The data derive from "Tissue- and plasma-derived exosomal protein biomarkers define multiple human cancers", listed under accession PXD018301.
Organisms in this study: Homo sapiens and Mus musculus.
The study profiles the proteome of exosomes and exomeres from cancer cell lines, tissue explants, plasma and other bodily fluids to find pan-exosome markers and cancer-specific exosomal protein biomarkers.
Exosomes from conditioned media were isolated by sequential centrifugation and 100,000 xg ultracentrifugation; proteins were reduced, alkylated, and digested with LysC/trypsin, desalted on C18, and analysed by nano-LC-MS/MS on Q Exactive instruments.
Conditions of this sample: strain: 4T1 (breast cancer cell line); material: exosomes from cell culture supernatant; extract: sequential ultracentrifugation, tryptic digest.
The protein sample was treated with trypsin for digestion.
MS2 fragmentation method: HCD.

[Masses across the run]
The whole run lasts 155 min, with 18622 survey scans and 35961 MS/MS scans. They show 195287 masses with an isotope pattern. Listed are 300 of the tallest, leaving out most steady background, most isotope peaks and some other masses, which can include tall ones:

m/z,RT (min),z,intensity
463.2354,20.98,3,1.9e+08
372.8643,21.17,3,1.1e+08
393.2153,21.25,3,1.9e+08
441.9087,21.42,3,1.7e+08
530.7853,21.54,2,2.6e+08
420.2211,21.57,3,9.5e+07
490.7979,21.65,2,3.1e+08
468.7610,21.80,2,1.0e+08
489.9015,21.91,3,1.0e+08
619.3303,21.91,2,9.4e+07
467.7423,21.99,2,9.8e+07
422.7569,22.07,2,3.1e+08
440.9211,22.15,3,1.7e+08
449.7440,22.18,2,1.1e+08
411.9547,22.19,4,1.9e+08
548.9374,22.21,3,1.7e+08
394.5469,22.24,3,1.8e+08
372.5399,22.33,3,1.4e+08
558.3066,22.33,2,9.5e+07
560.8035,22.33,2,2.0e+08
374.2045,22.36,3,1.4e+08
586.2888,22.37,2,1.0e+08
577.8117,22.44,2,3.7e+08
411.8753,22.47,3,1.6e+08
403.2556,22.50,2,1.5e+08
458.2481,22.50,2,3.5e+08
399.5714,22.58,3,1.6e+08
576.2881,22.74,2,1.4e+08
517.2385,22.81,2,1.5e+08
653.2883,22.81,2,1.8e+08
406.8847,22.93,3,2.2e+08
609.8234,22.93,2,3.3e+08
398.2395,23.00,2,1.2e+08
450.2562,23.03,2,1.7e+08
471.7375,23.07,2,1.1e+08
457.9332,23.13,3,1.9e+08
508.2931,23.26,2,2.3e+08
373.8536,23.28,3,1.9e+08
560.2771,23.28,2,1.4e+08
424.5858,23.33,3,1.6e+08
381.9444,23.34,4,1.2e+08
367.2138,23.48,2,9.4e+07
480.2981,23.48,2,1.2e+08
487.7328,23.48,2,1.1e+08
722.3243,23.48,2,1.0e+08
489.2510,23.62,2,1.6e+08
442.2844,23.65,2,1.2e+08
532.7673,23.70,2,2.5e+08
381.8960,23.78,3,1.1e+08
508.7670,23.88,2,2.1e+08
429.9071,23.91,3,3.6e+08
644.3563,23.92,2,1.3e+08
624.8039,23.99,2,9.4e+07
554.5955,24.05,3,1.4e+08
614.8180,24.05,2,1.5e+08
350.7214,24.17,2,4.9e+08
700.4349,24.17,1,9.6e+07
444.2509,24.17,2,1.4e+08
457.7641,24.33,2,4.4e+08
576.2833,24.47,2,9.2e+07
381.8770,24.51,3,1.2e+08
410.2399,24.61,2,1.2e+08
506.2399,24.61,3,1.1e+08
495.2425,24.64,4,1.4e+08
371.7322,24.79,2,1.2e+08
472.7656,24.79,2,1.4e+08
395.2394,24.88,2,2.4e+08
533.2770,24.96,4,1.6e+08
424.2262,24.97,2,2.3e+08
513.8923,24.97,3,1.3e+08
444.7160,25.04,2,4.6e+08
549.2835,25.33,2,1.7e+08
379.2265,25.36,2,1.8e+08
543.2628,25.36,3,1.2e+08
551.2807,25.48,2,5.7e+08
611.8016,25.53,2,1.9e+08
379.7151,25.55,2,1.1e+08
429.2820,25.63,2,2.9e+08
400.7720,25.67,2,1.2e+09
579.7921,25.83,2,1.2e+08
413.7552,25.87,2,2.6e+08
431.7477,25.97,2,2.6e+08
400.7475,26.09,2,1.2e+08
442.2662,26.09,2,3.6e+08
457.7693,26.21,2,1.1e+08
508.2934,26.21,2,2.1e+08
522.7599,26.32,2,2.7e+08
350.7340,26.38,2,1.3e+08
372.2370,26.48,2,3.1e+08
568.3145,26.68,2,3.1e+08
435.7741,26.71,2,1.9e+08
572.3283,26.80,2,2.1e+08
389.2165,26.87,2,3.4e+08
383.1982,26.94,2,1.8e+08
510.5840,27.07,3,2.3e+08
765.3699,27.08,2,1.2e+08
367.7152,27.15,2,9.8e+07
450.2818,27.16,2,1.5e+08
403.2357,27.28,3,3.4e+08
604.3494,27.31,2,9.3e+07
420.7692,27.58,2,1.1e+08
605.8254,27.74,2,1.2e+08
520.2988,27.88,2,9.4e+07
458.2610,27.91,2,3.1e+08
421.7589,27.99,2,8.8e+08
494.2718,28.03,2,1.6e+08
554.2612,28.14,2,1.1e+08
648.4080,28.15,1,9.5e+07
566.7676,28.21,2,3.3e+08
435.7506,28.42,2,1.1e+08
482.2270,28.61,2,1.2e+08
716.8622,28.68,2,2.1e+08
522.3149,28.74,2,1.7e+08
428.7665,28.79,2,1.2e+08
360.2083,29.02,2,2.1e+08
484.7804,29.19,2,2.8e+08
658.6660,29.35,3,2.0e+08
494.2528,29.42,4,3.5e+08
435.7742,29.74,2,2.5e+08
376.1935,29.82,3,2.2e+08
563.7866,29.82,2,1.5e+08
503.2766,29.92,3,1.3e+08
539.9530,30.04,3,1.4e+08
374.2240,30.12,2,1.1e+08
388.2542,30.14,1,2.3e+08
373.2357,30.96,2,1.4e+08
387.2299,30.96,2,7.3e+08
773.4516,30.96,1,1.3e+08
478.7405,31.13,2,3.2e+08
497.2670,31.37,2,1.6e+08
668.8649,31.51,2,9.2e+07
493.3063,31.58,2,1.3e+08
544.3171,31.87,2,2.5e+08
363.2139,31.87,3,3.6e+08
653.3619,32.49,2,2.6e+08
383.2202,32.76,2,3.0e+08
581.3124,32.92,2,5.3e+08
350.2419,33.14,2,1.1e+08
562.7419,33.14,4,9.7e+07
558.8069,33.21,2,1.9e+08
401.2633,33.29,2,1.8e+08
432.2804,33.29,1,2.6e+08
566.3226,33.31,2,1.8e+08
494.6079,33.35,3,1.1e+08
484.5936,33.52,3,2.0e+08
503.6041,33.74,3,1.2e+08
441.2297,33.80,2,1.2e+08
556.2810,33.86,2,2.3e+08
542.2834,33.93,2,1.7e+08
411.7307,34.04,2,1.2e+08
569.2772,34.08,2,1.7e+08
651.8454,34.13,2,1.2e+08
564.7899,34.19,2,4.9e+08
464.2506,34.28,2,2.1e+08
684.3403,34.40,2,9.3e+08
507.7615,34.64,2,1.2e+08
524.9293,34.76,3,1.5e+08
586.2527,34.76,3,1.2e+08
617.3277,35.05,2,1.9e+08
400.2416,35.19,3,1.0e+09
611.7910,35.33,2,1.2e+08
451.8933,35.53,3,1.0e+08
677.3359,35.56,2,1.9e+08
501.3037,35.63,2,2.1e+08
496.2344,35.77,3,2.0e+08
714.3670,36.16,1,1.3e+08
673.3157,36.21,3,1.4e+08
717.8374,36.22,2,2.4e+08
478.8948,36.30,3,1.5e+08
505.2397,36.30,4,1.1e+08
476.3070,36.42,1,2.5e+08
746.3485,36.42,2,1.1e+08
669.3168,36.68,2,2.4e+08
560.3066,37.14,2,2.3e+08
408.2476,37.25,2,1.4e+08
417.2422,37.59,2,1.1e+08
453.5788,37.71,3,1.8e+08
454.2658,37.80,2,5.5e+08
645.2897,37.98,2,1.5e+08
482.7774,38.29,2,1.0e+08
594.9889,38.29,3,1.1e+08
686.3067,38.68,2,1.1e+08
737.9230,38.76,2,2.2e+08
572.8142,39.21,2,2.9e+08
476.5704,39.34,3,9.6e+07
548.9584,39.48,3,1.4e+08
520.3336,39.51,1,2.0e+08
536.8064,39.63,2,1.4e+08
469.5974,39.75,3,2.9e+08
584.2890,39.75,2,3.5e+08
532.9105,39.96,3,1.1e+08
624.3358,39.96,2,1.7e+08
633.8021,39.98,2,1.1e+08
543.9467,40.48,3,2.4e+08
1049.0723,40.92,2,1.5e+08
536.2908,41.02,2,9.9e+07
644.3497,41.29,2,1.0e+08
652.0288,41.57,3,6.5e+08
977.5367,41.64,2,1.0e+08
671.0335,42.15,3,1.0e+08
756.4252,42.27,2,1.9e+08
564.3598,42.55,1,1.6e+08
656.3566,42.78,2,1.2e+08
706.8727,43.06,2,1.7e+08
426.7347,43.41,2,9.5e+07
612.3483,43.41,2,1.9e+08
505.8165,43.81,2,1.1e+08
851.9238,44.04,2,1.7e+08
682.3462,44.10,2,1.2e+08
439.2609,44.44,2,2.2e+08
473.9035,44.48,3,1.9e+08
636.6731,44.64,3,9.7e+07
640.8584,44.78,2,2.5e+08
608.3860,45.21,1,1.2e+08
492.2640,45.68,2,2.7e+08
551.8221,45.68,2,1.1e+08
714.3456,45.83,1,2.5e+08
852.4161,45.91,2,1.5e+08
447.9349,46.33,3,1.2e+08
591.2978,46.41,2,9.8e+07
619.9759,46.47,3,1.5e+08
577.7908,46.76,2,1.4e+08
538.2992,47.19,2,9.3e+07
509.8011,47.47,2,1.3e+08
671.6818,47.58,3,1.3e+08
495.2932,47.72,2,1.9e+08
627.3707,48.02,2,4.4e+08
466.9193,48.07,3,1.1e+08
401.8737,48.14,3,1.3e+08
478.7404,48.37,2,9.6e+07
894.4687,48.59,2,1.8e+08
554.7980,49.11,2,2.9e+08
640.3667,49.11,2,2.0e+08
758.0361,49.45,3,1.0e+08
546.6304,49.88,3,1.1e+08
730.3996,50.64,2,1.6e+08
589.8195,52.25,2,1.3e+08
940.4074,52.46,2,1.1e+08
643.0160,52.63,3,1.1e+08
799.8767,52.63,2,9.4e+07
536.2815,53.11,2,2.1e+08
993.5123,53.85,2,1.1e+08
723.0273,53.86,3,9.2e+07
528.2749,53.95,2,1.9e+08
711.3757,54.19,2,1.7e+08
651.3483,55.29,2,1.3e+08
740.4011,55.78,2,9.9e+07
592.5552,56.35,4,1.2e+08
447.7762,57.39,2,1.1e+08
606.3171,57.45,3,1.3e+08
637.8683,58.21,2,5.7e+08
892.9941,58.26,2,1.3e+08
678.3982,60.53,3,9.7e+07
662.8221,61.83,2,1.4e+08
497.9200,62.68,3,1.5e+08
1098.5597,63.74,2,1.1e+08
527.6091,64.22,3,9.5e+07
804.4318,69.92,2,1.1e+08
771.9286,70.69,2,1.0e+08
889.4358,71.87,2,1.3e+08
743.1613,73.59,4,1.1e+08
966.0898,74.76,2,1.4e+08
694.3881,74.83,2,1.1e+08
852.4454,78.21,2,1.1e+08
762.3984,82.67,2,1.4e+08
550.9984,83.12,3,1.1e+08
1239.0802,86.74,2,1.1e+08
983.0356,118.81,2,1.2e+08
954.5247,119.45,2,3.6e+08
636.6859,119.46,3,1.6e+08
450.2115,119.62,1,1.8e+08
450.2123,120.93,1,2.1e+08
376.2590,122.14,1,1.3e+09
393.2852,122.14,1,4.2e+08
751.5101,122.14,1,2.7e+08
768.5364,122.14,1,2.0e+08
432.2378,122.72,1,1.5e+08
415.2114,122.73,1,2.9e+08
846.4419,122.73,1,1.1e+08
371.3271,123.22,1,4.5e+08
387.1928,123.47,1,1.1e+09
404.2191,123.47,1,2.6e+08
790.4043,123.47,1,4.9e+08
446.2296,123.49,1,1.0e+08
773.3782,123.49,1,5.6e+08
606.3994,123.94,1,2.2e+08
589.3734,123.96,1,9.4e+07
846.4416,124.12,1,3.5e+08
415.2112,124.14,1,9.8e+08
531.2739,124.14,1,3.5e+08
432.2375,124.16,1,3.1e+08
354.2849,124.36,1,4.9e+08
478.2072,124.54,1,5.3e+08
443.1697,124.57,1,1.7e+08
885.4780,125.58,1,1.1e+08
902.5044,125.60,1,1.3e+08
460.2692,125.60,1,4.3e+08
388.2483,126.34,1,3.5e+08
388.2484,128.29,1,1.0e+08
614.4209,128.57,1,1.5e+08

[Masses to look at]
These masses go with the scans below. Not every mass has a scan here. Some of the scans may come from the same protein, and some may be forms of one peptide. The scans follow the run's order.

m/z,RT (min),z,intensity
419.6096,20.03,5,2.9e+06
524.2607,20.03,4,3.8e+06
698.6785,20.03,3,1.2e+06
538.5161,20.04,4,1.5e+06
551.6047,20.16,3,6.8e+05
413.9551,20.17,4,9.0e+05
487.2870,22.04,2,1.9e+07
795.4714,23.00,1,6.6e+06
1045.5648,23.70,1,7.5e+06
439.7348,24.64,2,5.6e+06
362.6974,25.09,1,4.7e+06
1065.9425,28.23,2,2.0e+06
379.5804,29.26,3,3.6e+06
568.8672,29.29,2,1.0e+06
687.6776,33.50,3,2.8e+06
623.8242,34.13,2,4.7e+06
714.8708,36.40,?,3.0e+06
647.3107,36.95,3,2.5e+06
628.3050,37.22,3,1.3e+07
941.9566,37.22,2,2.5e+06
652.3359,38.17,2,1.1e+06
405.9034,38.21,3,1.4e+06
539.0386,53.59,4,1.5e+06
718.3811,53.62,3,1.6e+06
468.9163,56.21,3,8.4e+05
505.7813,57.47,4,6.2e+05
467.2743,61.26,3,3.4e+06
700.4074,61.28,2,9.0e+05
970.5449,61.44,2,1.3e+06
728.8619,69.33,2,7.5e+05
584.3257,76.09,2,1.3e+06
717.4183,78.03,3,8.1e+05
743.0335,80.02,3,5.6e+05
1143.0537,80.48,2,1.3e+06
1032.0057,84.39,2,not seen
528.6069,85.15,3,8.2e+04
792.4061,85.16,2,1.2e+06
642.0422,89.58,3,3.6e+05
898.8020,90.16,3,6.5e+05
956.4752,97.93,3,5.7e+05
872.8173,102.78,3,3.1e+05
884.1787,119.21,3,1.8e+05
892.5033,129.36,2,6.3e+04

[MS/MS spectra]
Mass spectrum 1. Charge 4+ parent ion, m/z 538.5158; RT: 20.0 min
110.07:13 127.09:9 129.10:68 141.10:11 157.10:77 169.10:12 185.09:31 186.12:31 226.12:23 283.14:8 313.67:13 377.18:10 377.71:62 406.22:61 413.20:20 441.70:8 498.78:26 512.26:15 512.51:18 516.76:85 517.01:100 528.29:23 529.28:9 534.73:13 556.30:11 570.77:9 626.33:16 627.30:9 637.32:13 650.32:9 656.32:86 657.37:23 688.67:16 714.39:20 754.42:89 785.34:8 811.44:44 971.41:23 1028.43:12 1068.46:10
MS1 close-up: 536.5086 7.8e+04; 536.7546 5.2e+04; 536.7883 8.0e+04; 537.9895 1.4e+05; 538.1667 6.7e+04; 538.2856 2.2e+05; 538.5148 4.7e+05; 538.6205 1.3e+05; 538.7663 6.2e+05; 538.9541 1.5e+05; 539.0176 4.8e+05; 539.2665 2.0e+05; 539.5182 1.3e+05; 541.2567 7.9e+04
Interpretation: SPGTRPEDEADGK[+57.0215]PPQREK (outside chance, 20%); SPGTRPEDEADGKPPQRE[+57.0215]K (outside chance, 15%)
Annotation, taking the likeliest candidate:
657.37 → y5
754.42 → y6
377.71 → y6^2
498.78 → y8^2
556.30 → y9^2
637.32 → y16^3
656.32 → y17^3
688.67 → y18^3
516.76 → y18^4
185.09 → b2
129.10 → y1-18
157.10 → a2
517.01 → y18^4 isotope

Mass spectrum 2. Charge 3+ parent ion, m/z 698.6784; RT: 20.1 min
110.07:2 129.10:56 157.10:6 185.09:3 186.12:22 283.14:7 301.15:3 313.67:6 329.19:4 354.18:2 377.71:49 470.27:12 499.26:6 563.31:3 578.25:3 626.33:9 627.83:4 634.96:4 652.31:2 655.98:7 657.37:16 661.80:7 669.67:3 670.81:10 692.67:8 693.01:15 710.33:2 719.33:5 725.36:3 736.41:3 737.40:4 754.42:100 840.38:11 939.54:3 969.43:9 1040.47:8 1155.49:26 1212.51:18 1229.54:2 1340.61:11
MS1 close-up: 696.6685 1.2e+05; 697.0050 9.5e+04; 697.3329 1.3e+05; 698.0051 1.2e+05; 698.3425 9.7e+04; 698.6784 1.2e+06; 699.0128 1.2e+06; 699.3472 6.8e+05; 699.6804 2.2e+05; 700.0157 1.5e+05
Interpretation: SPGTRPEDEADGKPPQREK (secure, 99%)
Annotation:
657.37 → y5
329.19 → y5^2
754.42 → y6
377.71 → y6^2
939.54 → y8
470.27 → y8^2
563.31 → y10^2
627.83 → y11^2
669.67 → y18^3
185.09 → b2
499.26 → b5
725.36 → b7
840.38 → b8
969.43 → b9
1040.47 → b10
1155.49 → b11
578.25 → b11^2
1212.51 → b12
1340.61 → b13
670.81 → b13^2
719.33 → b14^2
129.10 → y1-18
736.41 → y6-18
737.40 → y6-17
354.18 → b7-18^2
661.80 → b13-18^2
710.33 → b14-18^2
157.10 → a2
692.67 → parent-18^3
693.01 → parent-17^3
186.12 → internal-GK
301.15 → internal-DGK

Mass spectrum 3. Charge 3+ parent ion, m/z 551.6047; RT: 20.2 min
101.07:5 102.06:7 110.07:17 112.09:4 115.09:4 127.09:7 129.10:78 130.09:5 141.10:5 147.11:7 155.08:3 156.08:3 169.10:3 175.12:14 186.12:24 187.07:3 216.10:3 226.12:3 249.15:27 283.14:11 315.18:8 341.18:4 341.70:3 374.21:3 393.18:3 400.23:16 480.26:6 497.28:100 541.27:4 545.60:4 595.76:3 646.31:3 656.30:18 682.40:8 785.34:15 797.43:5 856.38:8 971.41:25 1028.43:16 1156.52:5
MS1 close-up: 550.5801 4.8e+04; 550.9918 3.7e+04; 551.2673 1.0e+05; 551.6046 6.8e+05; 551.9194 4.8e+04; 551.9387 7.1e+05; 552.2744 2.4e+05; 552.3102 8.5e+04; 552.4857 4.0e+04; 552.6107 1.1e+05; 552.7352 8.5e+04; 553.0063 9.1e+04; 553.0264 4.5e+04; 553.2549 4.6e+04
Interpretation: GTRPEDEADGKPPQR (secure, 99%)
Annotation:
175.12 → y1
400.23 → y3
497.28 → y4
249.15 → y4^2
682.40 → y6
341.70 → y6^2
797.43 → y7
315.18 → b3
541.27 → b5
656.30 → b6
785.34 → b7
393.18 → b7^2
856.38 → b8
971.41 → b9
1028.43 → b10
1156.52 → b11
480.26 → y4-17
545.60 → parent-18^3
186.12 → internal-GK
187.07 → internal-AD
226.12 → internal-PQ
101.07 → immonium Q
102.06 → immonium E
112.09 → immonium R-17

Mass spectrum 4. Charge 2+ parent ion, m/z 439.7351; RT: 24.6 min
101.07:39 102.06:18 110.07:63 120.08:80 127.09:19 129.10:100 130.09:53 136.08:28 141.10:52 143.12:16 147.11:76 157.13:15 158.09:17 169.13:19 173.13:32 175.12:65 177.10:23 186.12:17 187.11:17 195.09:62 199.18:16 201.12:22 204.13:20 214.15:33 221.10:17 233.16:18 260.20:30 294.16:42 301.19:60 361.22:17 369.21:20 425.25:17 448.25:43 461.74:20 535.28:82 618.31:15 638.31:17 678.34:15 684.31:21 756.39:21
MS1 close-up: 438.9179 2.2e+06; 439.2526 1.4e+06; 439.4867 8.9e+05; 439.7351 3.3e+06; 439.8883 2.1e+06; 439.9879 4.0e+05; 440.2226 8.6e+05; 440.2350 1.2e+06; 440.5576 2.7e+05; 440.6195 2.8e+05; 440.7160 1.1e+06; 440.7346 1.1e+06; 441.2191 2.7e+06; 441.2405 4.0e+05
Interpretation: VTFTEPGK (probable, 95%)
Annotation:
147.11 → y1
204.13 → y2
301.19 → y3
678.34 → y6
201.12 → b2
129.10 → y1-18
130.09 → y1-17
186.12 → y2-18
187.11 → y2-17
173.13 → a2
102.06 → immonium E
120.08 → immonium F

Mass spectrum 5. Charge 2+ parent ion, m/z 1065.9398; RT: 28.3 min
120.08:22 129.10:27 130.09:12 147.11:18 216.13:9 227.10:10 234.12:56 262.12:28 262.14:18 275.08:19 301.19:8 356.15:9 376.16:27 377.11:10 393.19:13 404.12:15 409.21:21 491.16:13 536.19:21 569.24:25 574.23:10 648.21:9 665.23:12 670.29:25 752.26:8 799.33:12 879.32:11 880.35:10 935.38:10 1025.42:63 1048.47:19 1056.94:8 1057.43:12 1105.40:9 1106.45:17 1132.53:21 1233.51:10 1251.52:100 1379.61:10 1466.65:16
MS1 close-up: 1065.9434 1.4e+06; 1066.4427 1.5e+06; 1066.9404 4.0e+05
Interpretation: no confident match

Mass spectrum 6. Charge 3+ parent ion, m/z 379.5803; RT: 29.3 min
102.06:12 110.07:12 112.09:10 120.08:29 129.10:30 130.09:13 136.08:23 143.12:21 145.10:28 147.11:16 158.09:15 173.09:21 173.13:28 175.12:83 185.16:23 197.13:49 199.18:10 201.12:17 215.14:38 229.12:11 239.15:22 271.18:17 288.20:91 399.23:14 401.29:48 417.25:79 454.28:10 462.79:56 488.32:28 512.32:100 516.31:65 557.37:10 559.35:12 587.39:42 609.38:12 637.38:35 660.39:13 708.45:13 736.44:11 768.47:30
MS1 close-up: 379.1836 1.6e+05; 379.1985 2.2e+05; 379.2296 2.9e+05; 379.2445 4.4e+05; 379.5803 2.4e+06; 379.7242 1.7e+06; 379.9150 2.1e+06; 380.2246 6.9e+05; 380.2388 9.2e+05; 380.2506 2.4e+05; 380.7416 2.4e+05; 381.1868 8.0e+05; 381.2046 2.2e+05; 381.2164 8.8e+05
Interpretation: RVLPGGGVLLR (secure, 99%)
Annotation:
175.12 → y1
288.20 → y2
401.29 → y3
557.37 → y5
768.47 → y8
637.38 → b7
736.44 → b8
158.09 → y1-17
271.18 → y2-17
239.15 → b2-17
120.08 → b2-17^2
609.38 → a7
708.45 → a8
112.09 → immonium R-17

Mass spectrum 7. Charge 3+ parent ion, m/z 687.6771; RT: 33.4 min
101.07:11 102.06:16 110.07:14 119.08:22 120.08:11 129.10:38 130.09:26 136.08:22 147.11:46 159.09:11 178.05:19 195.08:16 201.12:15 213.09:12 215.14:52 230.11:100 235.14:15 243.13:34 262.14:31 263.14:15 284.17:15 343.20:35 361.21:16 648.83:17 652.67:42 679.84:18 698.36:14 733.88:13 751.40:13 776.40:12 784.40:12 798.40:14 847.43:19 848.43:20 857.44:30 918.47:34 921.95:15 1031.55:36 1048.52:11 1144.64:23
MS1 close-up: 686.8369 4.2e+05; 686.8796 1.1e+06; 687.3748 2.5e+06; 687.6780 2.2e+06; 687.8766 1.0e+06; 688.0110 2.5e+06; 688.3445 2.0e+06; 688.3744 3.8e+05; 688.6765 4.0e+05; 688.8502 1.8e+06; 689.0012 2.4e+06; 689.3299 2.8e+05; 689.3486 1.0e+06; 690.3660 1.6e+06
Interpretation: LEEM[+57.0215]VTRLDQEVAEVDK (outside chance, 15%); LEE[+57.0215]MVTRLDQEVAEVDK (outside chance, 10%)
Annotation, taking the likeliest candidate:
147.11 → y1
262.14 → y2
361.21 → y3
751.40 → y13^2
243.13 → b2
129.10 → y1-18
130.09 → y1-17
343.20 → y3-18
215.14 → a2
101.07 → immonium Q
102.06 → immonium E

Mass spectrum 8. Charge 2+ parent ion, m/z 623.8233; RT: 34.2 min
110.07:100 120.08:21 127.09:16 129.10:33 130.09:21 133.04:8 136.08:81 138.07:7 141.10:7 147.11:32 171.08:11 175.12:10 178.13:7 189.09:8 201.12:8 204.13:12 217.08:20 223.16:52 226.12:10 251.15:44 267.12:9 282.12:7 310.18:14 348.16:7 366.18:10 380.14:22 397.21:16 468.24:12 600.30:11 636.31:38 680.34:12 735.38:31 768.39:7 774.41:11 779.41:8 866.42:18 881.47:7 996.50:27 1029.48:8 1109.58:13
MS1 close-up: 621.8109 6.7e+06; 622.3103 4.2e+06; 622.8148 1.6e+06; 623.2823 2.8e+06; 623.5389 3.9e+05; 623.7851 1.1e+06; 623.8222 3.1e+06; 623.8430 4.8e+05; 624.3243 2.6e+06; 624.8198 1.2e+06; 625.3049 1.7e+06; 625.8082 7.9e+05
Interpretation: HLDLSNVASYK (secure, 99%)
Annotation:
147.11 → y1
310.18 → y2
397.21 → y3
468.24 → y4
768.39 → y7
881.47 → y8
996.50 → y9
1109.58 → y10
251.15 → b2
366.18 → b3
680.34 → b6
779.41 → b7
129.10 → y1-18
130.09 → y1-17
348.16 → b3-18
223.16 → a2
201.12 → internal-LS
110.07 → immonium H
136.08 → immonium Y
Apparently also in the isolation window: TDYMVGSYGPR/2 at m/z 623.28, with y1 175.12, b2 217.08, b3 380.14, y6 636.31, y7 735.38, y8 866.42, y9 1029.48

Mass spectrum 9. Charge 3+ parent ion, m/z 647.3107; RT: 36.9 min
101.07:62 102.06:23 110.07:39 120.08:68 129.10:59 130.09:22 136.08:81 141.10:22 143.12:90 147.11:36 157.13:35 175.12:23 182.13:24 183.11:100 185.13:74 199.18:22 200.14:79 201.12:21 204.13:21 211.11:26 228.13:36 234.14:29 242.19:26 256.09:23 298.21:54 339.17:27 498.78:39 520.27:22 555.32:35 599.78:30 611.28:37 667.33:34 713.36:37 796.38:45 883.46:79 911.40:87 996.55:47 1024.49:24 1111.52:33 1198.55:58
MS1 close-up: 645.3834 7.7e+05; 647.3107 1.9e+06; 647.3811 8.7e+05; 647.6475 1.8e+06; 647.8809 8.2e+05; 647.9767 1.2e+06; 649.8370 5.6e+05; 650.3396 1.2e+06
Interpretation: unassigned

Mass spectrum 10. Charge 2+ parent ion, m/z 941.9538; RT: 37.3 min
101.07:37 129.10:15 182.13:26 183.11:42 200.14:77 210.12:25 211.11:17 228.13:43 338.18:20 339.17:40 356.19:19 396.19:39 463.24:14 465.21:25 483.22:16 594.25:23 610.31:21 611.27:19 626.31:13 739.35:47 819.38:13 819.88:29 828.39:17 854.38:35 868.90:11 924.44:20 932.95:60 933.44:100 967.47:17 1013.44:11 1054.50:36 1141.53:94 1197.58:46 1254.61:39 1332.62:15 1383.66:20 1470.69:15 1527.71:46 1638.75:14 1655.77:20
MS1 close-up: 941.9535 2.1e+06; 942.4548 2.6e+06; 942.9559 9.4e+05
Interpretation: QVQGSEISSIDEFC[+57.0215]RK (secure, 99%)
Annotation:
463.24 → y3
610.31 → y4
739.35 → y5
854.38 → y6
967.47 → y7
1054.50 → y8
1141.53 → y9
1254.61 → y10
1383.66 → y11
1470.69 → y12
1527.71 → y13
1655.77 → y14
828.39 → y14^2
228.13 → b2
356.19 → b3
868.90 → b15^2
129.10 → y1-18
1638.75 → y14-17
819.38 → y14-18^2
819.88 → y14-17^2
210.12 → b2-18
211.11 → b2-17
338.18 → b3-18
339.17 → b3-17
396.19 → b4-17
483.22 → b5-17
101.07 → a1
200.14 → a2
932.95 → parent-18^2
933.44 → parent-17^2

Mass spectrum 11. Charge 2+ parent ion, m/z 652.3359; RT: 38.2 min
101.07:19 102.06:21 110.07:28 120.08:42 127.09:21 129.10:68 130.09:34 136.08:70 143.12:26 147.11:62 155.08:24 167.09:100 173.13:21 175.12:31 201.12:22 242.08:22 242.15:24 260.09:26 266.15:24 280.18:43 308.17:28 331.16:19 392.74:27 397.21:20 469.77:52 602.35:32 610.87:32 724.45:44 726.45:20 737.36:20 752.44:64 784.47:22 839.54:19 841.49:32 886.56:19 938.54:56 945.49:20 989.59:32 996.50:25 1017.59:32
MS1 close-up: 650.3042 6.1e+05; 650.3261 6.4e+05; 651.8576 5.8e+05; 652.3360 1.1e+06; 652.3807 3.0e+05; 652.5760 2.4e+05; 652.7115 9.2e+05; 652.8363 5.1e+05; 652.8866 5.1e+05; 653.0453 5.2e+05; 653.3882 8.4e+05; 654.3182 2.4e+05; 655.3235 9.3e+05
Interpretation: [+57.0215]-HLDLSNVASYK (outside chance, 20%); H[+57.0215]LDLSNVASYK (outside chance, 15%)
Annotation, taking the likeliest candidate:
147.11 → y1
397.21 → y3
996.50 → y9
308.17 → b2
737.36 → b6
129.10 → y1-18
130.09 → y1-17
167.09 → a1
280.18 → a2
110.07 → immonium H
136.08 → immonium Y

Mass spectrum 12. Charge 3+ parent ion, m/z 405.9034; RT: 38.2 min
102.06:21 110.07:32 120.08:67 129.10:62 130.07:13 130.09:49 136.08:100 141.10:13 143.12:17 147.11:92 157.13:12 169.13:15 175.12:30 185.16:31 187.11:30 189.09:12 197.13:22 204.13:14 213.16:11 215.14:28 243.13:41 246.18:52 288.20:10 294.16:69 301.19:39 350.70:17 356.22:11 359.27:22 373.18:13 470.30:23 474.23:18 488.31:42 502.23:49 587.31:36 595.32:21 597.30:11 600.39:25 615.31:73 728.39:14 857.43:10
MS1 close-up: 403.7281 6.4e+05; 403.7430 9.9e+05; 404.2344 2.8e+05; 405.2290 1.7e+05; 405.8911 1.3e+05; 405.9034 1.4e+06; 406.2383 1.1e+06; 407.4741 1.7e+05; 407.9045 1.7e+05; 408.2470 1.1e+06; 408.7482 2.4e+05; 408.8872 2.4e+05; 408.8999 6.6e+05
Interpretation: SERELLEIVK (secure, 99%)
Annotation:
147.11 → y1
246.18 → y2
359.27 → y3
488.31 → y4
373.18 → b3
502.23 → b4
615.31 → b5
728.39 → b6
857.43 → b7
129.10 → y1-18
130.09 → y1-17
470.30 → y4-18
597.30 → b5-18
189.09 → a2
474.23 → a4
587.31 → a5
356.22 → internal-ELL
102.06 → immonium E

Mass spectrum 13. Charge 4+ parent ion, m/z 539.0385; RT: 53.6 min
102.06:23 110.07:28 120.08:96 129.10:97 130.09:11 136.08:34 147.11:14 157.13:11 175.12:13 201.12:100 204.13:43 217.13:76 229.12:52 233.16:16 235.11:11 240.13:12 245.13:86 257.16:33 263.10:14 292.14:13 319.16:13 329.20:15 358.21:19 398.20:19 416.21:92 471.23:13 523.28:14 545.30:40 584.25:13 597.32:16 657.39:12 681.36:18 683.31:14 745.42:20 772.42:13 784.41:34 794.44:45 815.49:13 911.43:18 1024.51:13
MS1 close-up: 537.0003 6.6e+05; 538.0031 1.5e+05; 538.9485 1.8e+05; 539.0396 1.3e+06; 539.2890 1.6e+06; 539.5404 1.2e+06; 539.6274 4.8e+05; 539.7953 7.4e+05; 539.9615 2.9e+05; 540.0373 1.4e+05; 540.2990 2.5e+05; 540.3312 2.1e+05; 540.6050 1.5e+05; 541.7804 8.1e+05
Interpretation: VEPFLPGHYEVLDLKPN[+0.9840]GK (probable, 90%)
Annotation:
147.11 → y1
204.13 → y2
319.16 → y3
416.21 → y4
657.39 → y6
329.20 → y6^2
772.42 → y7
784.41 → y14^2
523.28 → y14^3
229.12 → b2
129.10 → y1-18
130.09 → y1-17
398.20 → y4-18
201.12 → a2
217.13 → internal-PF-28
245.13 → internal-PF
292.14 → internal-PGH
358.21 → internal-PFL
584.25 → internal-PGHYE
683.31 → internal-PGHYEV
102.06 → immonium E
110.07 → immonium H
120.08 → immonium F
136.08 → immonium Y

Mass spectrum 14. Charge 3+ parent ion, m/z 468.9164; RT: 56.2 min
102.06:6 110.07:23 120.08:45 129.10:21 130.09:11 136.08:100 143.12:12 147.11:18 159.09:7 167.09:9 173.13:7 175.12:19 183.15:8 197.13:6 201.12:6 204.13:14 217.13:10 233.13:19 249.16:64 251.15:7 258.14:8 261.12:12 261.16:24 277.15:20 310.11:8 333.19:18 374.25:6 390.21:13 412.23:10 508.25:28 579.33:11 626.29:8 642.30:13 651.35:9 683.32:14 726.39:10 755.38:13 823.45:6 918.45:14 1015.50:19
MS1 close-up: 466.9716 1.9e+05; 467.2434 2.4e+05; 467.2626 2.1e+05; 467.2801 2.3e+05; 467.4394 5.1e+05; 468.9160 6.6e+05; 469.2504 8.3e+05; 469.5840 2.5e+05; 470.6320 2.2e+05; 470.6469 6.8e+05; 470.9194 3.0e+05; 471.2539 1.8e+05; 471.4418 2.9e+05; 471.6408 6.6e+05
Interpretation: IYLPYLH[+57.0215]DWK (uncertain, 55%); IYLPYLHD[+57.0215]WK (outside chance, 20%)
Annotation, taking the likeliest candidate:
147.11 → y1
333.19 → y2
642.30 → y4
755.38 → y5
918.45 → y6
1015.50 → y7
508.25 → y7^2
277.15 → b2
129.10 → y1-18
130.09 → y1-17
249.16 → a2
233.13 → internal-PY-28
261.12 → internal-PY
310.11 → internal-H[+57.0215]D
683.32 → internal-PYLH[+57.0215]D
110.07 → immonium H
136.08 → immonium Y
159.09 → immonium W

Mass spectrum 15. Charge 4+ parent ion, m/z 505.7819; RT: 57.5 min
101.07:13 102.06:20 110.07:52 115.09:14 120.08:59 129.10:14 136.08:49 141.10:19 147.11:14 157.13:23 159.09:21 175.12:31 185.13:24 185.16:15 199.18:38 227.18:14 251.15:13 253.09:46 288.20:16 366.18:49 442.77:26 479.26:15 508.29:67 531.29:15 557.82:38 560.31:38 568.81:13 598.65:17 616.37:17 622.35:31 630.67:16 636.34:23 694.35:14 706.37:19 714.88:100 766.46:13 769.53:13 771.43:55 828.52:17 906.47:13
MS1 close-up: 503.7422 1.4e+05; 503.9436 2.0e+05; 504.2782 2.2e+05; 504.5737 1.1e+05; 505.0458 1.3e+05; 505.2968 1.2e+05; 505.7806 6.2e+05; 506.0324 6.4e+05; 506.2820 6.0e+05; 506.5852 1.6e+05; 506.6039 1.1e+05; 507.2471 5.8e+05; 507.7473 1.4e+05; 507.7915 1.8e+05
Interpretation: ILDHLGQEVMT[+27.9949]LERPLK (favoured, 80%)
Annotation:
147.11 → y1
442.77 → y7^2
508.29 → y8^2
557.82 → y9^2
622.35 → y10^2
714.88 → y12^2
771.43 → y13^2
560.31 → y14^3
598.65 → y15^3
636.34 → y16^3
227.18 → b2
479.26 → b4
906.47 → b8
129.10 → y1-18
706.37 → y12-17^2
199.18 → a2
251.15 → internal-HL
253.09 → internal-DH
366.18 → internal-LDH
101.07 → immonium Q
102.06 → immonium E
110.07 → immonium H

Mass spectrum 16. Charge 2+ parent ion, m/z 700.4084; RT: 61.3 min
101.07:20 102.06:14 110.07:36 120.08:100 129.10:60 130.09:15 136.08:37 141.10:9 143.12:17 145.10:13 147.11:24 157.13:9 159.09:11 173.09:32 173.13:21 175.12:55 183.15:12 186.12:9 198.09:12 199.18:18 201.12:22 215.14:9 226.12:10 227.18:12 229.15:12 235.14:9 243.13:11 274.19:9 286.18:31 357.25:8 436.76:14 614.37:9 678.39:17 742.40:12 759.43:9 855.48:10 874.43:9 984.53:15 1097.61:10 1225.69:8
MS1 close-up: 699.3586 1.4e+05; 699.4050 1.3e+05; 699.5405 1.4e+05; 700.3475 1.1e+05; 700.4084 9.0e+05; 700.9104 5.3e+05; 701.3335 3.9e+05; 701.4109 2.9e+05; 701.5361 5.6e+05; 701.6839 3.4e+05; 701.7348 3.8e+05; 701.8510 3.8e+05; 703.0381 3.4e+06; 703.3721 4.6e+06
Interpretation: TALLELWELRR (secure, 99%)
Annotation:
175.12 → y1
759.43 → y5
436.76 → y6^2
614.37 → y9^2
173.09 → b2
286.18 → b3
1225.69 → b10
742.40 → y5-17
855.48 → y6-17
984.53 → y7-17
1097.61 → y8-17
145.10 → a2
102.06 → immonium E
159.09 → immonium W

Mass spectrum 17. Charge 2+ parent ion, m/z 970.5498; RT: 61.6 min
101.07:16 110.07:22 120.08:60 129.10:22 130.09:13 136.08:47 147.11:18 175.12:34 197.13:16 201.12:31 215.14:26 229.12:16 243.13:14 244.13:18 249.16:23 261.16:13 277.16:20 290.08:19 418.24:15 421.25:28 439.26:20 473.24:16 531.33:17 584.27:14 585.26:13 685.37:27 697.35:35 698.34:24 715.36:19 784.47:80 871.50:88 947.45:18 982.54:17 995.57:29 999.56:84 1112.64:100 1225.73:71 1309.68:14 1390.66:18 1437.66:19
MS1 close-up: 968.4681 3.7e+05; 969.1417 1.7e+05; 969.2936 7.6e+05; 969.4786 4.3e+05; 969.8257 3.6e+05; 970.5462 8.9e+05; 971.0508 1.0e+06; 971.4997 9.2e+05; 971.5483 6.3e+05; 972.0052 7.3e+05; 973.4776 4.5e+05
Interpretation: ELTGSNLLLQSPGVLTAAR (secure, 99%)
Annotation:
175.12 → y1
418.24 → y4
531.33 → y5
784.47 → y8
871.50 → y9
999.56 → y10
1112.64 → y11
1225.73 → y12
243.13 → b2
715.36 → b7
982.54 → y10-17
584.27 → b6-18
585.26 → b6-17
697.35 → b7-18
698.34 → b7-17
215.14 → a2
244.13 → internal-TAA
101.07 → immonium Q

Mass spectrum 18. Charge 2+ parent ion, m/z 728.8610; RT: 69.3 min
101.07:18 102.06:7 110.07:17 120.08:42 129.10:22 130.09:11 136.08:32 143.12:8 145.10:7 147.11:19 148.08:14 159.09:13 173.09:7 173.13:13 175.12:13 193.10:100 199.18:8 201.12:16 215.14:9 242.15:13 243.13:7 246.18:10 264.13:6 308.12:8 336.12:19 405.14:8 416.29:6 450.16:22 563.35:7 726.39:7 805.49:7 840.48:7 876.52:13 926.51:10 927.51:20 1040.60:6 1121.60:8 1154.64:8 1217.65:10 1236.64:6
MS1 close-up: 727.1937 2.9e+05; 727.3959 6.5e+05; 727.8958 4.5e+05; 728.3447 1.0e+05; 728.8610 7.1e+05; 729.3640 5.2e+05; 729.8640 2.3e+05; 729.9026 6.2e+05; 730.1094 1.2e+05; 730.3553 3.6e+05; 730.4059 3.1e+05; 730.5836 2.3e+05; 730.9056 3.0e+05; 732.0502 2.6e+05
Interpretation: [+57.0215]-YDNMAELFAVVK (favoured, 80%); YD[+57.0215]NMAELFAVVK (outside chance, 5%)
Annotation, taking the likeliest candidate:
147.11 → y1
246.18 → y2
416.29 → y4
563.35 → y5
805.49 → y7
876.52 → y8
1121.60 → y10
1236.64 → y11
336.12 → b2
450.16 → b3
129.10 → y1-18
130.09 → y1-17
193.10 → a1
308.12 → a2
215.14 → internal-EL-28
243.13 → internal-EL
102.06 → immonium E
120.08 → immonium F
136.08 → immonium Y

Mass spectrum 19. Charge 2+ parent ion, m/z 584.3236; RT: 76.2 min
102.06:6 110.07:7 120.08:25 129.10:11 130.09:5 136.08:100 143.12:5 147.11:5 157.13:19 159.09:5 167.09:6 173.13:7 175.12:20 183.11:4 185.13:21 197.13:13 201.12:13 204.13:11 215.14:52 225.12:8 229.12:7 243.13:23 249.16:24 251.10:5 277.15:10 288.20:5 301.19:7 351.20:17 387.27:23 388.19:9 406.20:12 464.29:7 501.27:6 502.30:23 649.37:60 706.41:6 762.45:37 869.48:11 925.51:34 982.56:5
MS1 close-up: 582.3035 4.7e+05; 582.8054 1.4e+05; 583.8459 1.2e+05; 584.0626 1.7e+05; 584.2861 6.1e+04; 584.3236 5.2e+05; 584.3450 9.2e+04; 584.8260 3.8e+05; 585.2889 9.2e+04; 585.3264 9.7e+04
Interpretation: ELYLFDVLR (secure, 99%)
Annotation:
175.12 → y1
288.20 → y2
387.27 → y3
502.30 → y4
649.37 → y5
762.45 → y6
925.51 → y7
243.13 → b2
406.20 → b3
225.12 → b2-18
388.19 → b3-18
501.27 → b4-18
102.06 → a1
215.14 → a2
249.16 → internal-LY-28
277.15 → internal-LY
120.08 → immonium F
136.08 → immonium Y

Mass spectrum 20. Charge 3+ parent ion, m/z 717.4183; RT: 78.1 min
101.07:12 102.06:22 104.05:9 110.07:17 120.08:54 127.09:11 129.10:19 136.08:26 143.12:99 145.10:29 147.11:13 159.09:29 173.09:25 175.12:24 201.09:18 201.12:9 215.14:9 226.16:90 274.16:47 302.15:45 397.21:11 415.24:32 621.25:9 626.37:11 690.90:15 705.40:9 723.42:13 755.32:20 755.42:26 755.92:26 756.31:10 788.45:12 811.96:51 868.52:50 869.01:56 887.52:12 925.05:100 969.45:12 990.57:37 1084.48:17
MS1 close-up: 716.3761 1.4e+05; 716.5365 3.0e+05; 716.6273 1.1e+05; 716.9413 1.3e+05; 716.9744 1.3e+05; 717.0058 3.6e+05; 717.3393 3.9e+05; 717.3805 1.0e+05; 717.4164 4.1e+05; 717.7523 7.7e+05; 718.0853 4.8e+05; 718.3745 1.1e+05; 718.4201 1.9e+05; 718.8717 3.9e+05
Interpretation: [+57.0215]-LMLLLEVISGERLPKPER (outside chance, 30%)
Annotation:
175.12 → y1
690.90 → y12^2
755.42 → y13^2
811.96 → y14^2
925.05 → y16^2
990.57 → y17^2
302.15 → b2
415.24 → b3
143.12 → a1
274.16 → a2
201.12 → internal-IS
226.16 → internal-PK
102.06 → immonium E
104.05 → immonium M
755.92 → y13^2 isotope

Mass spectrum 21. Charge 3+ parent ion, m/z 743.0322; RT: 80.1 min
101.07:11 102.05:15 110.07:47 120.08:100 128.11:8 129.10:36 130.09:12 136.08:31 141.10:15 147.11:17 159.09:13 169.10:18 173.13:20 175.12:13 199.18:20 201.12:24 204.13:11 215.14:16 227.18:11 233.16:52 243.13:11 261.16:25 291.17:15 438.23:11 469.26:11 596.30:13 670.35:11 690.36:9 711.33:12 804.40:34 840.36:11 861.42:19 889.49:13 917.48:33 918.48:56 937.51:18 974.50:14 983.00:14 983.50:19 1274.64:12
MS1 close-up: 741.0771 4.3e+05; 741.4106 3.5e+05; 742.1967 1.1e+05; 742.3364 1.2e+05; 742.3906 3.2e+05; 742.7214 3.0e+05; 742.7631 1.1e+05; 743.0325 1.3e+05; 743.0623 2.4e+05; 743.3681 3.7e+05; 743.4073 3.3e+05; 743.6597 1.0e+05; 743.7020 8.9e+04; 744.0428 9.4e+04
Interpretation: none found

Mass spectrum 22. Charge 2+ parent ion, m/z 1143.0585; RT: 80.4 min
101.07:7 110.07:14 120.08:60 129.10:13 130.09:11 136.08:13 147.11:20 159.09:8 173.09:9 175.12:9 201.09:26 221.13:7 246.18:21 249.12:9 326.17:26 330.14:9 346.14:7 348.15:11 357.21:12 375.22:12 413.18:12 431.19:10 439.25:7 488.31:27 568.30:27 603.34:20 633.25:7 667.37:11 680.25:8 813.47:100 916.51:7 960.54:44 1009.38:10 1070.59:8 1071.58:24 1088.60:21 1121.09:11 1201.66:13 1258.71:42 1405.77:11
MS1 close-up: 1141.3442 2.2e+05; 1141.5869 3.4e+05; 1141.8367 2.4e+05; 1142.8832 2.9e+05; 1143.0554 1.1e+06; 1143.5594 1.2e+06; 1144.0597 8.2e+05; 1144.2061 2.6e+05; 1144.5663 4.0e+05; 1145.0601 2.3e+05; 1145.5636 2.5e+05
Interpretation: EAFTDSDNFGIQFPLDLEVK (secure, 99%)
Annotation:
147.11 → y1
246.18 → y2
375.22 → y3
488.31 → y4
603.34 → y5
813.47 → y7
960.54 → y8
1088.60 → y9
1258.71 → y11
1405.77 → y12
201.09 → b2
348.15 → b3
129.10 → y1-18
130.09 → y1-17
357.21 → y3-18
1070.59 → y9-18
1071.58 → y9-17
330.14 → b3-18
431.19 → b4-18
633.25 → b6-18
1009.38 → b9-18
173.09 → a2
221.13 → internal-FT-28
249.12 → internal-FT
326.17 → internal-PLD
439.25 → internal-PLDL
568.30 → internal-PLDLE
667.37 → internal-PLDLEV
101.07 → immonium Q
120.08 → immonium F

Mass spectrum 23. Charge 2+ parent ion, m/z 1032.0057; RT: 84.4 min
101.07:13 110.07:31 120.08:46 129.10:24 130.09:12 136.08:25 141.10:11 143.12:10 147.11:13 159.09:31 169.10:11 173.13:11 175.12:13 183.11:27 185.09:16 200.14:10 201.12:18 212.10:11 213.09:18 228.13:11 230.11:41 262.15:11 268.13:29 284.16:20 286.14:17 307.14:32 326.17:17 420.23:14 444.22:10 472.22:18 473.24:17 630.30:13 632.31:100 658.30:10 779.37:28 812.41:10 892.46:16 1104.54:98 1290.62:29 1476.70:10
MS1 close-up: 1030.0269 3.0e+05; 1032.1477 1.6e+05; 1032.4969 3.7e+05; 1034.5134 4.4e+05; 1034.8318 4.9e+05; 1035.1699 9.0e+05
Interpretation: VTTPSTWWPDLFPDIC[+57.0215]K (secure, 99%)
Annotation:
147.11 → y1
307.14 → y2
420.23 → y3
632.31 → y5
779.37 → y6
892.46 → y7
1104.54 → y9
1290.62 → y10
1476.70 → y11
201.12 → b2
129.10 → y1-18
130.09 → y1-17
183.11 → b2-18
284.16 → b3-18
173.13 → a2
185.09 → internal-PS
213.09 → internal-PD
268.13 → internal-TPS-18
286.14 → internal-TPS
326.17 → internal-PDL
472.22 → internal-PSTW
473.24 → internal-PDLF
658.30 → internal-PSTWW
120.08 → immonium F
159.09 → immonium W

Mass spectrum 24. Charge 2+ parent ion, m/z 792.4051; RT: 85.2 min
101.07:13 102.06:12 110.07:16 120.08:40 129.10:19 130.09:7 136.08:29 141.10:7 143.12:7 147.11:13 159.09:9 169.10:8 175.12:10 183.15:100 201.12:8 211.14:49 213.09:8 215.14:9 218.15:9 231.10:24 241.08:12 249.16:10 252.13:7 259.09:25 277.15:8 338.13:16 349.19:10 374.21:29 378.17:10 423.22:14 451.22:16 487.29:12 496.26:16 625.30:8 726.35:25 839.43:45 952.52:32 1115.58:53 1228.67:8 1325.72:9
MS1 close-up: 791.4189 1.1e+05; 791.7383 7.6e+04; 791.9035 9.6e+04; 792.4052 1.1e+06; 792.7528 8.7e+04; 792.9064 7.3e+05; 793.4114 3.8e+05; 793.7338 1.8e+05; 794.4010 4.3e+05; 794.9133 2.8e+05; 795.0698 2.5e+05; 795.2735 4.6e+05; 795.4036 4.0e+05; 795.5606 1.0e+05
Interpretation: EEPIYIITEFMAK (secure, 99%)
Annotation:
147.11 → y1
218.15 → y2
349.19 → y3
496.26 → y4
625.30 → y5
726.35 → y6
839.43 → y7
952.52 → y8
1115.58 → y9
1228.67 → y10
1325.72 → y11
259.09 → b2
129.10 → y1-18
130.09 → y1-17
201.12 → y2-17
241.08 → b2-18
338.13 → b3-18
451.22 → b4-18
102.06 → a1
231.10 → a2
183.15 → internal-PI-28
211.14 → internal-PI
215.14 → internal-IT
249.16 → internal-IY-28
277.15 → internal-IY
374.21 → internal-PIY
378.17 → internal-TEF
487.29 → internal-PIYI
120.08 → immonium F
136.08 → immonium Y

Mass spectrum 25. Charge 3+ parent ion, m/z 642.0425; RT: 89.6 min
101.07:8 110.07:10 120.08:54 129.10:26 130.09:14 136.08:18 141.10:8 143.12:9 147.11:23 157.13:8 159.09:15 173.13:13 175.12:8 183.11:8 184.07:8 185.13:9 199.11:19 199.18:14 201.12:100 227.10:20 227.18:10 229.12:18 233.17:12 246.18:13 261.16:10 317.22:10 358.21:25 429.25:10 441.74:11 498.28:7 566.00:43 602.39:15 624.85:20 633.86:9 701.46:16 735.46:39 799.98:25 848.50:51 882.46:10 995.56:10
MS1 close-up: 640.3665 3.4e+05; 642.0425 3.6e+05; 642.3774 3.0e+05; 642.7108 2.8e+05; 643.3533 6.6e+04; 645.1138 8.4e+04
Interpretation: DLPESALRDLIVATIAVK (secure, 98%)
Annotation:
147.11 → y1
246.18 → y2
317.22 → y3
602.39 → y6
701.46 → y7
735.46 → y14^2
799.98 → y15^2
848.50 → y16^2
566.00 → y16^3
229.12 → b2
882.46 → b8
441.74 → b8^2
129.10 → y1-18
130.09 → y1-17
201.12 → a2
157.13 → internal-AL-28
185.13 → internal-AL
199.11 → internal-PE-28
199.18 → internal-LI-28
227.10 → internal-PE
227.18 → internal-LI

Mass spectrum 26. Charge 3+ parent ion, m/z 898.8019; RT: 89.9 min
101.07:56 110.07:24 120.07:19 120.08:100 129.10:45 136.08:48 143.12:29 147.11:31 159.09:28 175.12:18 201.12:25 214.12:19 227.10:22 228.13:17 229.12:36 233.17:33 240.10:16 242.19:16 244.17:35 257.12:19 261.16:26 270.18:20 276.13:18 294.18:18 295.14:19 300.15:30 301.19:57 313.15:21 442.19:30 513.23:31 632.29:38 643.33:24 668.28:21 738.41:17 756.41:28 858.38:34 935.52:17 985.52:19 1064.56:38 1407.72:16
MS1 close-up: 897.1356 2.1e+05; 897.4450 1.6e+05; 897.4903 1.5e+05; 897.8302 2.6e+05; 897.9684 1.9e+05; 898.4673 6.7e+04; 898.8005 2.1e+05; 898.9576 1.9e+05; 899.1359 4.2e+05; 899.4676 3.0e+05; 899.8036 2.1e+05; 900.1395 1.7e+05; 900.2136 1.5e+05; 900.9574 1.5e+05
Interpretation: LDALTELLGTALQQQQLPEPSQEAT (probable, 90%)
Annotation:
120.07 → y1
632.29 → y6
858.38 → y8
229.12 → b2
300.15 → b3
643.33 → b6
756.41 → b7
738.41 → b7-18
201.12 → a2
295.14 → internal-PSQ-18
313.15 → internal-PSQ
442.19 → internal-EPSQ
513.23 → internal-PSQEA
101.07 → immonium Q

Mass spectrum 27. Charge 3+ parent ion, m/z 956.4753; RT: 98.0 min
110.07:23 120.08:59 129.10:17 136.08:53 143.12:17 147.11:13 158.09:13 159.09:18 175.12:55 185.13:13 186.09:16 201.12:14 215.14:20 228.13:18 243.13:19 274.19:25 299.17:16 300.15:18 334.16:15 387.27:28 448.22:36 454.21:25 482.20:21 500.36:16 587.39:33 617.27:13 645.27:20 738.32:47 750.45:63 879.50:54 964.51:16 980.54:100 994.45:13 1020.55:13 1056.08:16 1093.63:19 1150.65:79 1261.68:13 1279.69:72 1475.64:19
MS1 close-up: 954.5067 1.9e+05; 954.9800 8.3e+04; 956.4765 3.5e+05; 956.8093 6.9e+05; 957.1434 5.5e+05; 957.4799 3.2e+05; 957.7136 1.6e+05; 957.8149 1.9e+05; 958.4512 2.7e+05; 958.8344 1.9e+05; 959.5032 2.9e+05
Interpretation: none found

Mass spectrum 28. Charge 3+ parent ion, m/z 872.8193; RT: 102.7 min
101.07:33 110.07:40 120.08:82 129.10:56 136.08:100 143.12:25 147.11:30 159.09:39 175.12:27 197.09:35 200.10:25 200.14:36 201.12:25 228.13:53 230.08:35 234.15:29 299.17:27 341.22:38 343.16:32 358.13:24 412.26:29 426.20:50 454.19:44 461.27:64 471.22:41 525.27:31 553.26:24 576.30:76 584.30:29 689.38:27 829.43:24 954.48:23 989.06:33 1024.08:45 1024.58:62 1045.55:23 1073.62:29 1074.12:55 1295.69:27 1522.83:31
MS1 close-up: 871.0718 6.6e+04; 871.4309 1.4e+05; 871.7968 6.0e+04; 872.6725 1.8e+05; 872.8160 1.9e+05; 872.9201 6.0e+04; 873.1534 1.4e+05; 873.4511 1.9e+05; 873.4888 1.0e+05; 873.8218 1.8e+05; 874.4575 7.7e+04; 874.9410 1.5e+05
Interpretation: GADNLVAINLIVQHIQDILN[+0.9840]GGLSK (probable, 90%)
Annotation:
147.11 → y1
234.15 → y2
461.27 → y5
576.30 → y6
689.38 → y7
1045.55 → y10
1295.69 → y12
1522.83 → y14
1024.08 → y19^2
1073.62 → y20^2
358.13 → b4
471.22 → b5
129.10 → y1-18
454.19 → b5-17
553.26 → b6-17
101.07 → a2
228.13 → internal-GGL
230.08 → internal-N[+0.9840]GG
299.17 → internal-AIN
341.22 → internal-INL
343.16 → internal-DNL
412.26 → internal-AINL
110.07 → immonium H
1024.58 → y19^2 isotope
1074.12 → y20^2 isotope

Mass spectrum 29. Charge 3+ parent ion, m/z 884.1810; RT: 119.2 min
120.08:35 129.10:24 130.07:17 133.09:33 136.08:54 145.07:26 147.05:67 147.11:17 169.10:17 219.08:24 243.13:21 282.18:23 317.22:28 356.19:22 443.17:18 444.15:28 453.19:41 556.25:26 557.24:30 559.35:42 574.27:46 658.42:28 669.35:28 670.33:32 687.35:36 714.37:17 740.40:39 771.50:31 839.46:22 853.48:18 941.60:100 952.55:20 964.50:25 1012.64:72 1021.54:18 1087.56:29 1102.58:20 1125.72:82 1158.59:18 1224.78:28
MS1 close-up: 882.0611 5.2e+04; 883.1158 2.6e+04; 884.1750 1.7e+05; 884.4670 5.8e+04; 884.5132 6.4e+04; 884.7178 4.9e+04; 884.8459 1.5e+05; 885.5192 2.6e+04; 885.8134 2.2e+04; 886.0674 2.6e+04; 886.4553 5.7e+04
Interpretation: SMAGNIIPAIATTNAVIAGLIVLEGLK (probable, 90%)
Annotation:
147.11 → y1
317.22 → y3
559.35 → y5
658.42 → y6
771.50 → y7
941.60 → y9
1012.64 → y10
1125.72 → y11
1224.78 → y12
219.08 → b2
574.27 → b6
687.35 → b7
129.10 → y1-18
443.17 → b5-18
444.15 → b5-17
556.25 → b6-18
557.24 → b6-17
669.35 → b7-18
670.33 → b7-17
1021.54 → b11-18
169.10 → internal-PA
243.13 → internal-LE
282.18 → internal-IPA
356.19 → internal-AGNI

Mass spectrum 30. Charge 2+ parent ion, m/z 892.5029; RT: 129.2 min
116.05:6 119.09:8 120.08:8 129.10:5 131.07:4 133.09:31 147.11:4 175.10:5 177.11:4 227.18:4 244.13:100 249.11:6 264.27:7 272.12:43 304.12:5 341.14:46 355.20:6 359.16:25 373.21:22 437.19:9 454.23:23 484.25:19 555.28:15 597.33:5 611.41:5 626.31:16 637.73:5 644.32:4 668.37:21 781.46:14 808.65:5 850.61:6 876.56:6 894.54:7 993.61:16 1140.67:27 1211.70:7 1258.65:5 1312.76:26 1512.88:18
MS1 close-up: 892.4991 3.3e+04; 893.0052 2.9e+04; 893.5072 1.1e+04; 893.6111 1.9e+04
Interpretation: no confident match

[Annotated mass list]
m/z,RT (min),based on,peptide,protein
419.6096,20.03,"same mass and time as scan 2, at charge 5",SPGTRPEDEADGKPPQREK,Slc6a6
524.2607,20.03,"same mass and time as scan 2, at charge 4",SPGTRPEDEADGKPPQREK,Slc6a6
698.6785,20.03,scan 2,SPGTRPEDEADGKPPQREK,Slc6a6
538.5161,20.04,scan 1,SPGTRPEDEADGK[+57.0215]PPQREK (only a guess),"Slc6a6, if the peptide is right"
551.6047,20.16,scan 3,GTRPEDEADGKPPQR,Slc6a6
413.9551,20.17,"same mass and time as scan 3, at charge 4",GTRPEDEADGKPPQR,Slc6a6
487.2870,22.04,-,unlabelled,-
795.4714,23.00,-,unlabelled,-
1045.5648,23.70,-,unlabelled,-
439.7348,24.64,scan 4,VTFTEPGK,Envelope protein (Q3U4K5)
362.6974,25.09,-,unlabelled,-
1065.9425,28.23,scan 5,unlabelled,-
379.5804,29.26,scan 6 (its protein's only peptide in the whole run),RVLPGGGVLLR,Adamts13 (rests on one peptide)
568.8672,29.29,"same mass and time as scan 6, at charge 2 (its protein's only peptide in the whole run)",RVLPGGGVLLR,Adamts13 (rests on one peptide)
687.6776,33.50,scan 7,LEEM[+57.0215]VTRLDQEVAEVDK (only a guess),"Tsg101, if the peptide is right"
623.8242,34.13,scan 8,HLDLSNVASYK,Pacsin2
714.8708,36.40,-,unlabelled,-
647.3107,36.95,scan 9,unlabelled,-
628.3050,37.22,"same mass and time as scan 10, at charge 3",QVQGSEISSIDEFC[+57.0215]RK,Vps28
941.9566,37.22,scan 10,QVQGSEISSIDEFC[+57.0215]RK,Vps28
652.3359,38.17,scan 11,[+57.0215]-HLDLSNVASYK (only a guess),"Pacsin2, if the peptide is right"
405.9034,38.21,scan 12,SERELLEIVK,Mat2a
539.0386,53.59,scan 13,VEPFLPGHYEVLDLKPN[+0.9840]GK,Asns
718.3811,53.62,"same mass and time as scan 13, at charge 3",VEPFLPGHYEVLDLKPN[+0.9840]GK,Asns
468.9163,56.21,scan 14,IYLPYLH[+57.0215]DWK (uncertain),"Tsg101, if the peptide is right"
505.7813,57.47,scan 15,ILDHLGQEVMT[+27.9949]LERPLK (uncertain),"Plscr2, if the peptide is right"
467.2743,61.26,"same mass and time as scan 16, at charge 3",TALLELWELRR,Sptan1
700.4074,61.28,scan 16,TALLELWELRR,Sptan1
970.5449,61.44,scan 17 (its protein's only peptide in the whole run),ELTGSNLLLQSPGVLTAAR,Evi2a (rests on one peptide)
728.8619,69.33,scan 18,[+57.0215]-YDNMAELFAVVK (site uncertain),Vps28
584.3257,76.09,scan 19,ELYLFDVLR,Asns
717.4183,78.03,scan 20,[+57.0215]-LMLLLEVISGERLPKPER (only a guess),"Actn4, if the peptide is right"
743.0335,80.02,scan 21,unlabelled,-
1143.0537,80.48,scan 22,EAFTDSDNFGIQFPLDLEVK,Plscr2
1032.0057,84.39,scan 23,VTTPSTWWPDLFPDIC[+57.0215]K,a variant or close relative of Envelope protein (Q3U4K5)
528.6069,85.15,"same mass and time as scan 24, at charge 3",EEPIYIITEFMAK,Lyn
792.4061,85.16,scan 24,EEPIYIITEFMAK,Lyn
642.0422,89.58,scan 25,DLPESALRDLIVATIAVK,ATIC
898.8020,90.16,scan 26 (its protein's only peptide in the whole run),LDALTELLGTALQQQQLPEPSQEAT,Kcnn4 (rests on one peptide)
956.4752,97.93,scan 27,unlabelled,-
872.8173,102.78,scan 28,GADNLVAINLIVQHIQDILN[+0.9840]GGLSK,Uck2
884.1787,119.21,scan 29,SMAGNIIPAIATTNAVIAGLIVLEGLK,Uba2
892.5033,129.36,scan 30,unlabelled,-

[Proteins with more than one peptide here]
- Scans 2 and 3: 2 peptides of Sodium- and chloride-dependent taurine transporter (Slc6a6, O35316). These scans cover residues 25-43 of its 621 residues. Scan 1 may belong here too.
- Scans 4 and 23: 2 peptides of Envelope protein (F630007L15Rik, Q3U4K5) or of its close relatives.
- Scans 10 and 18: 2 peptides of Vacuolar protein sorting-associated protein 28 homolog (Vps28, Q9D1C8). These scans cover residues 36-47 and 83-98 of its 221 residues.
- Scans 13 and 19: 2 peptides of Asparagine synthetase [glutamine-hydrolyzing] (Asns, Q61024). These scans cover residues 177-195 and 396-404 of its 561 residues.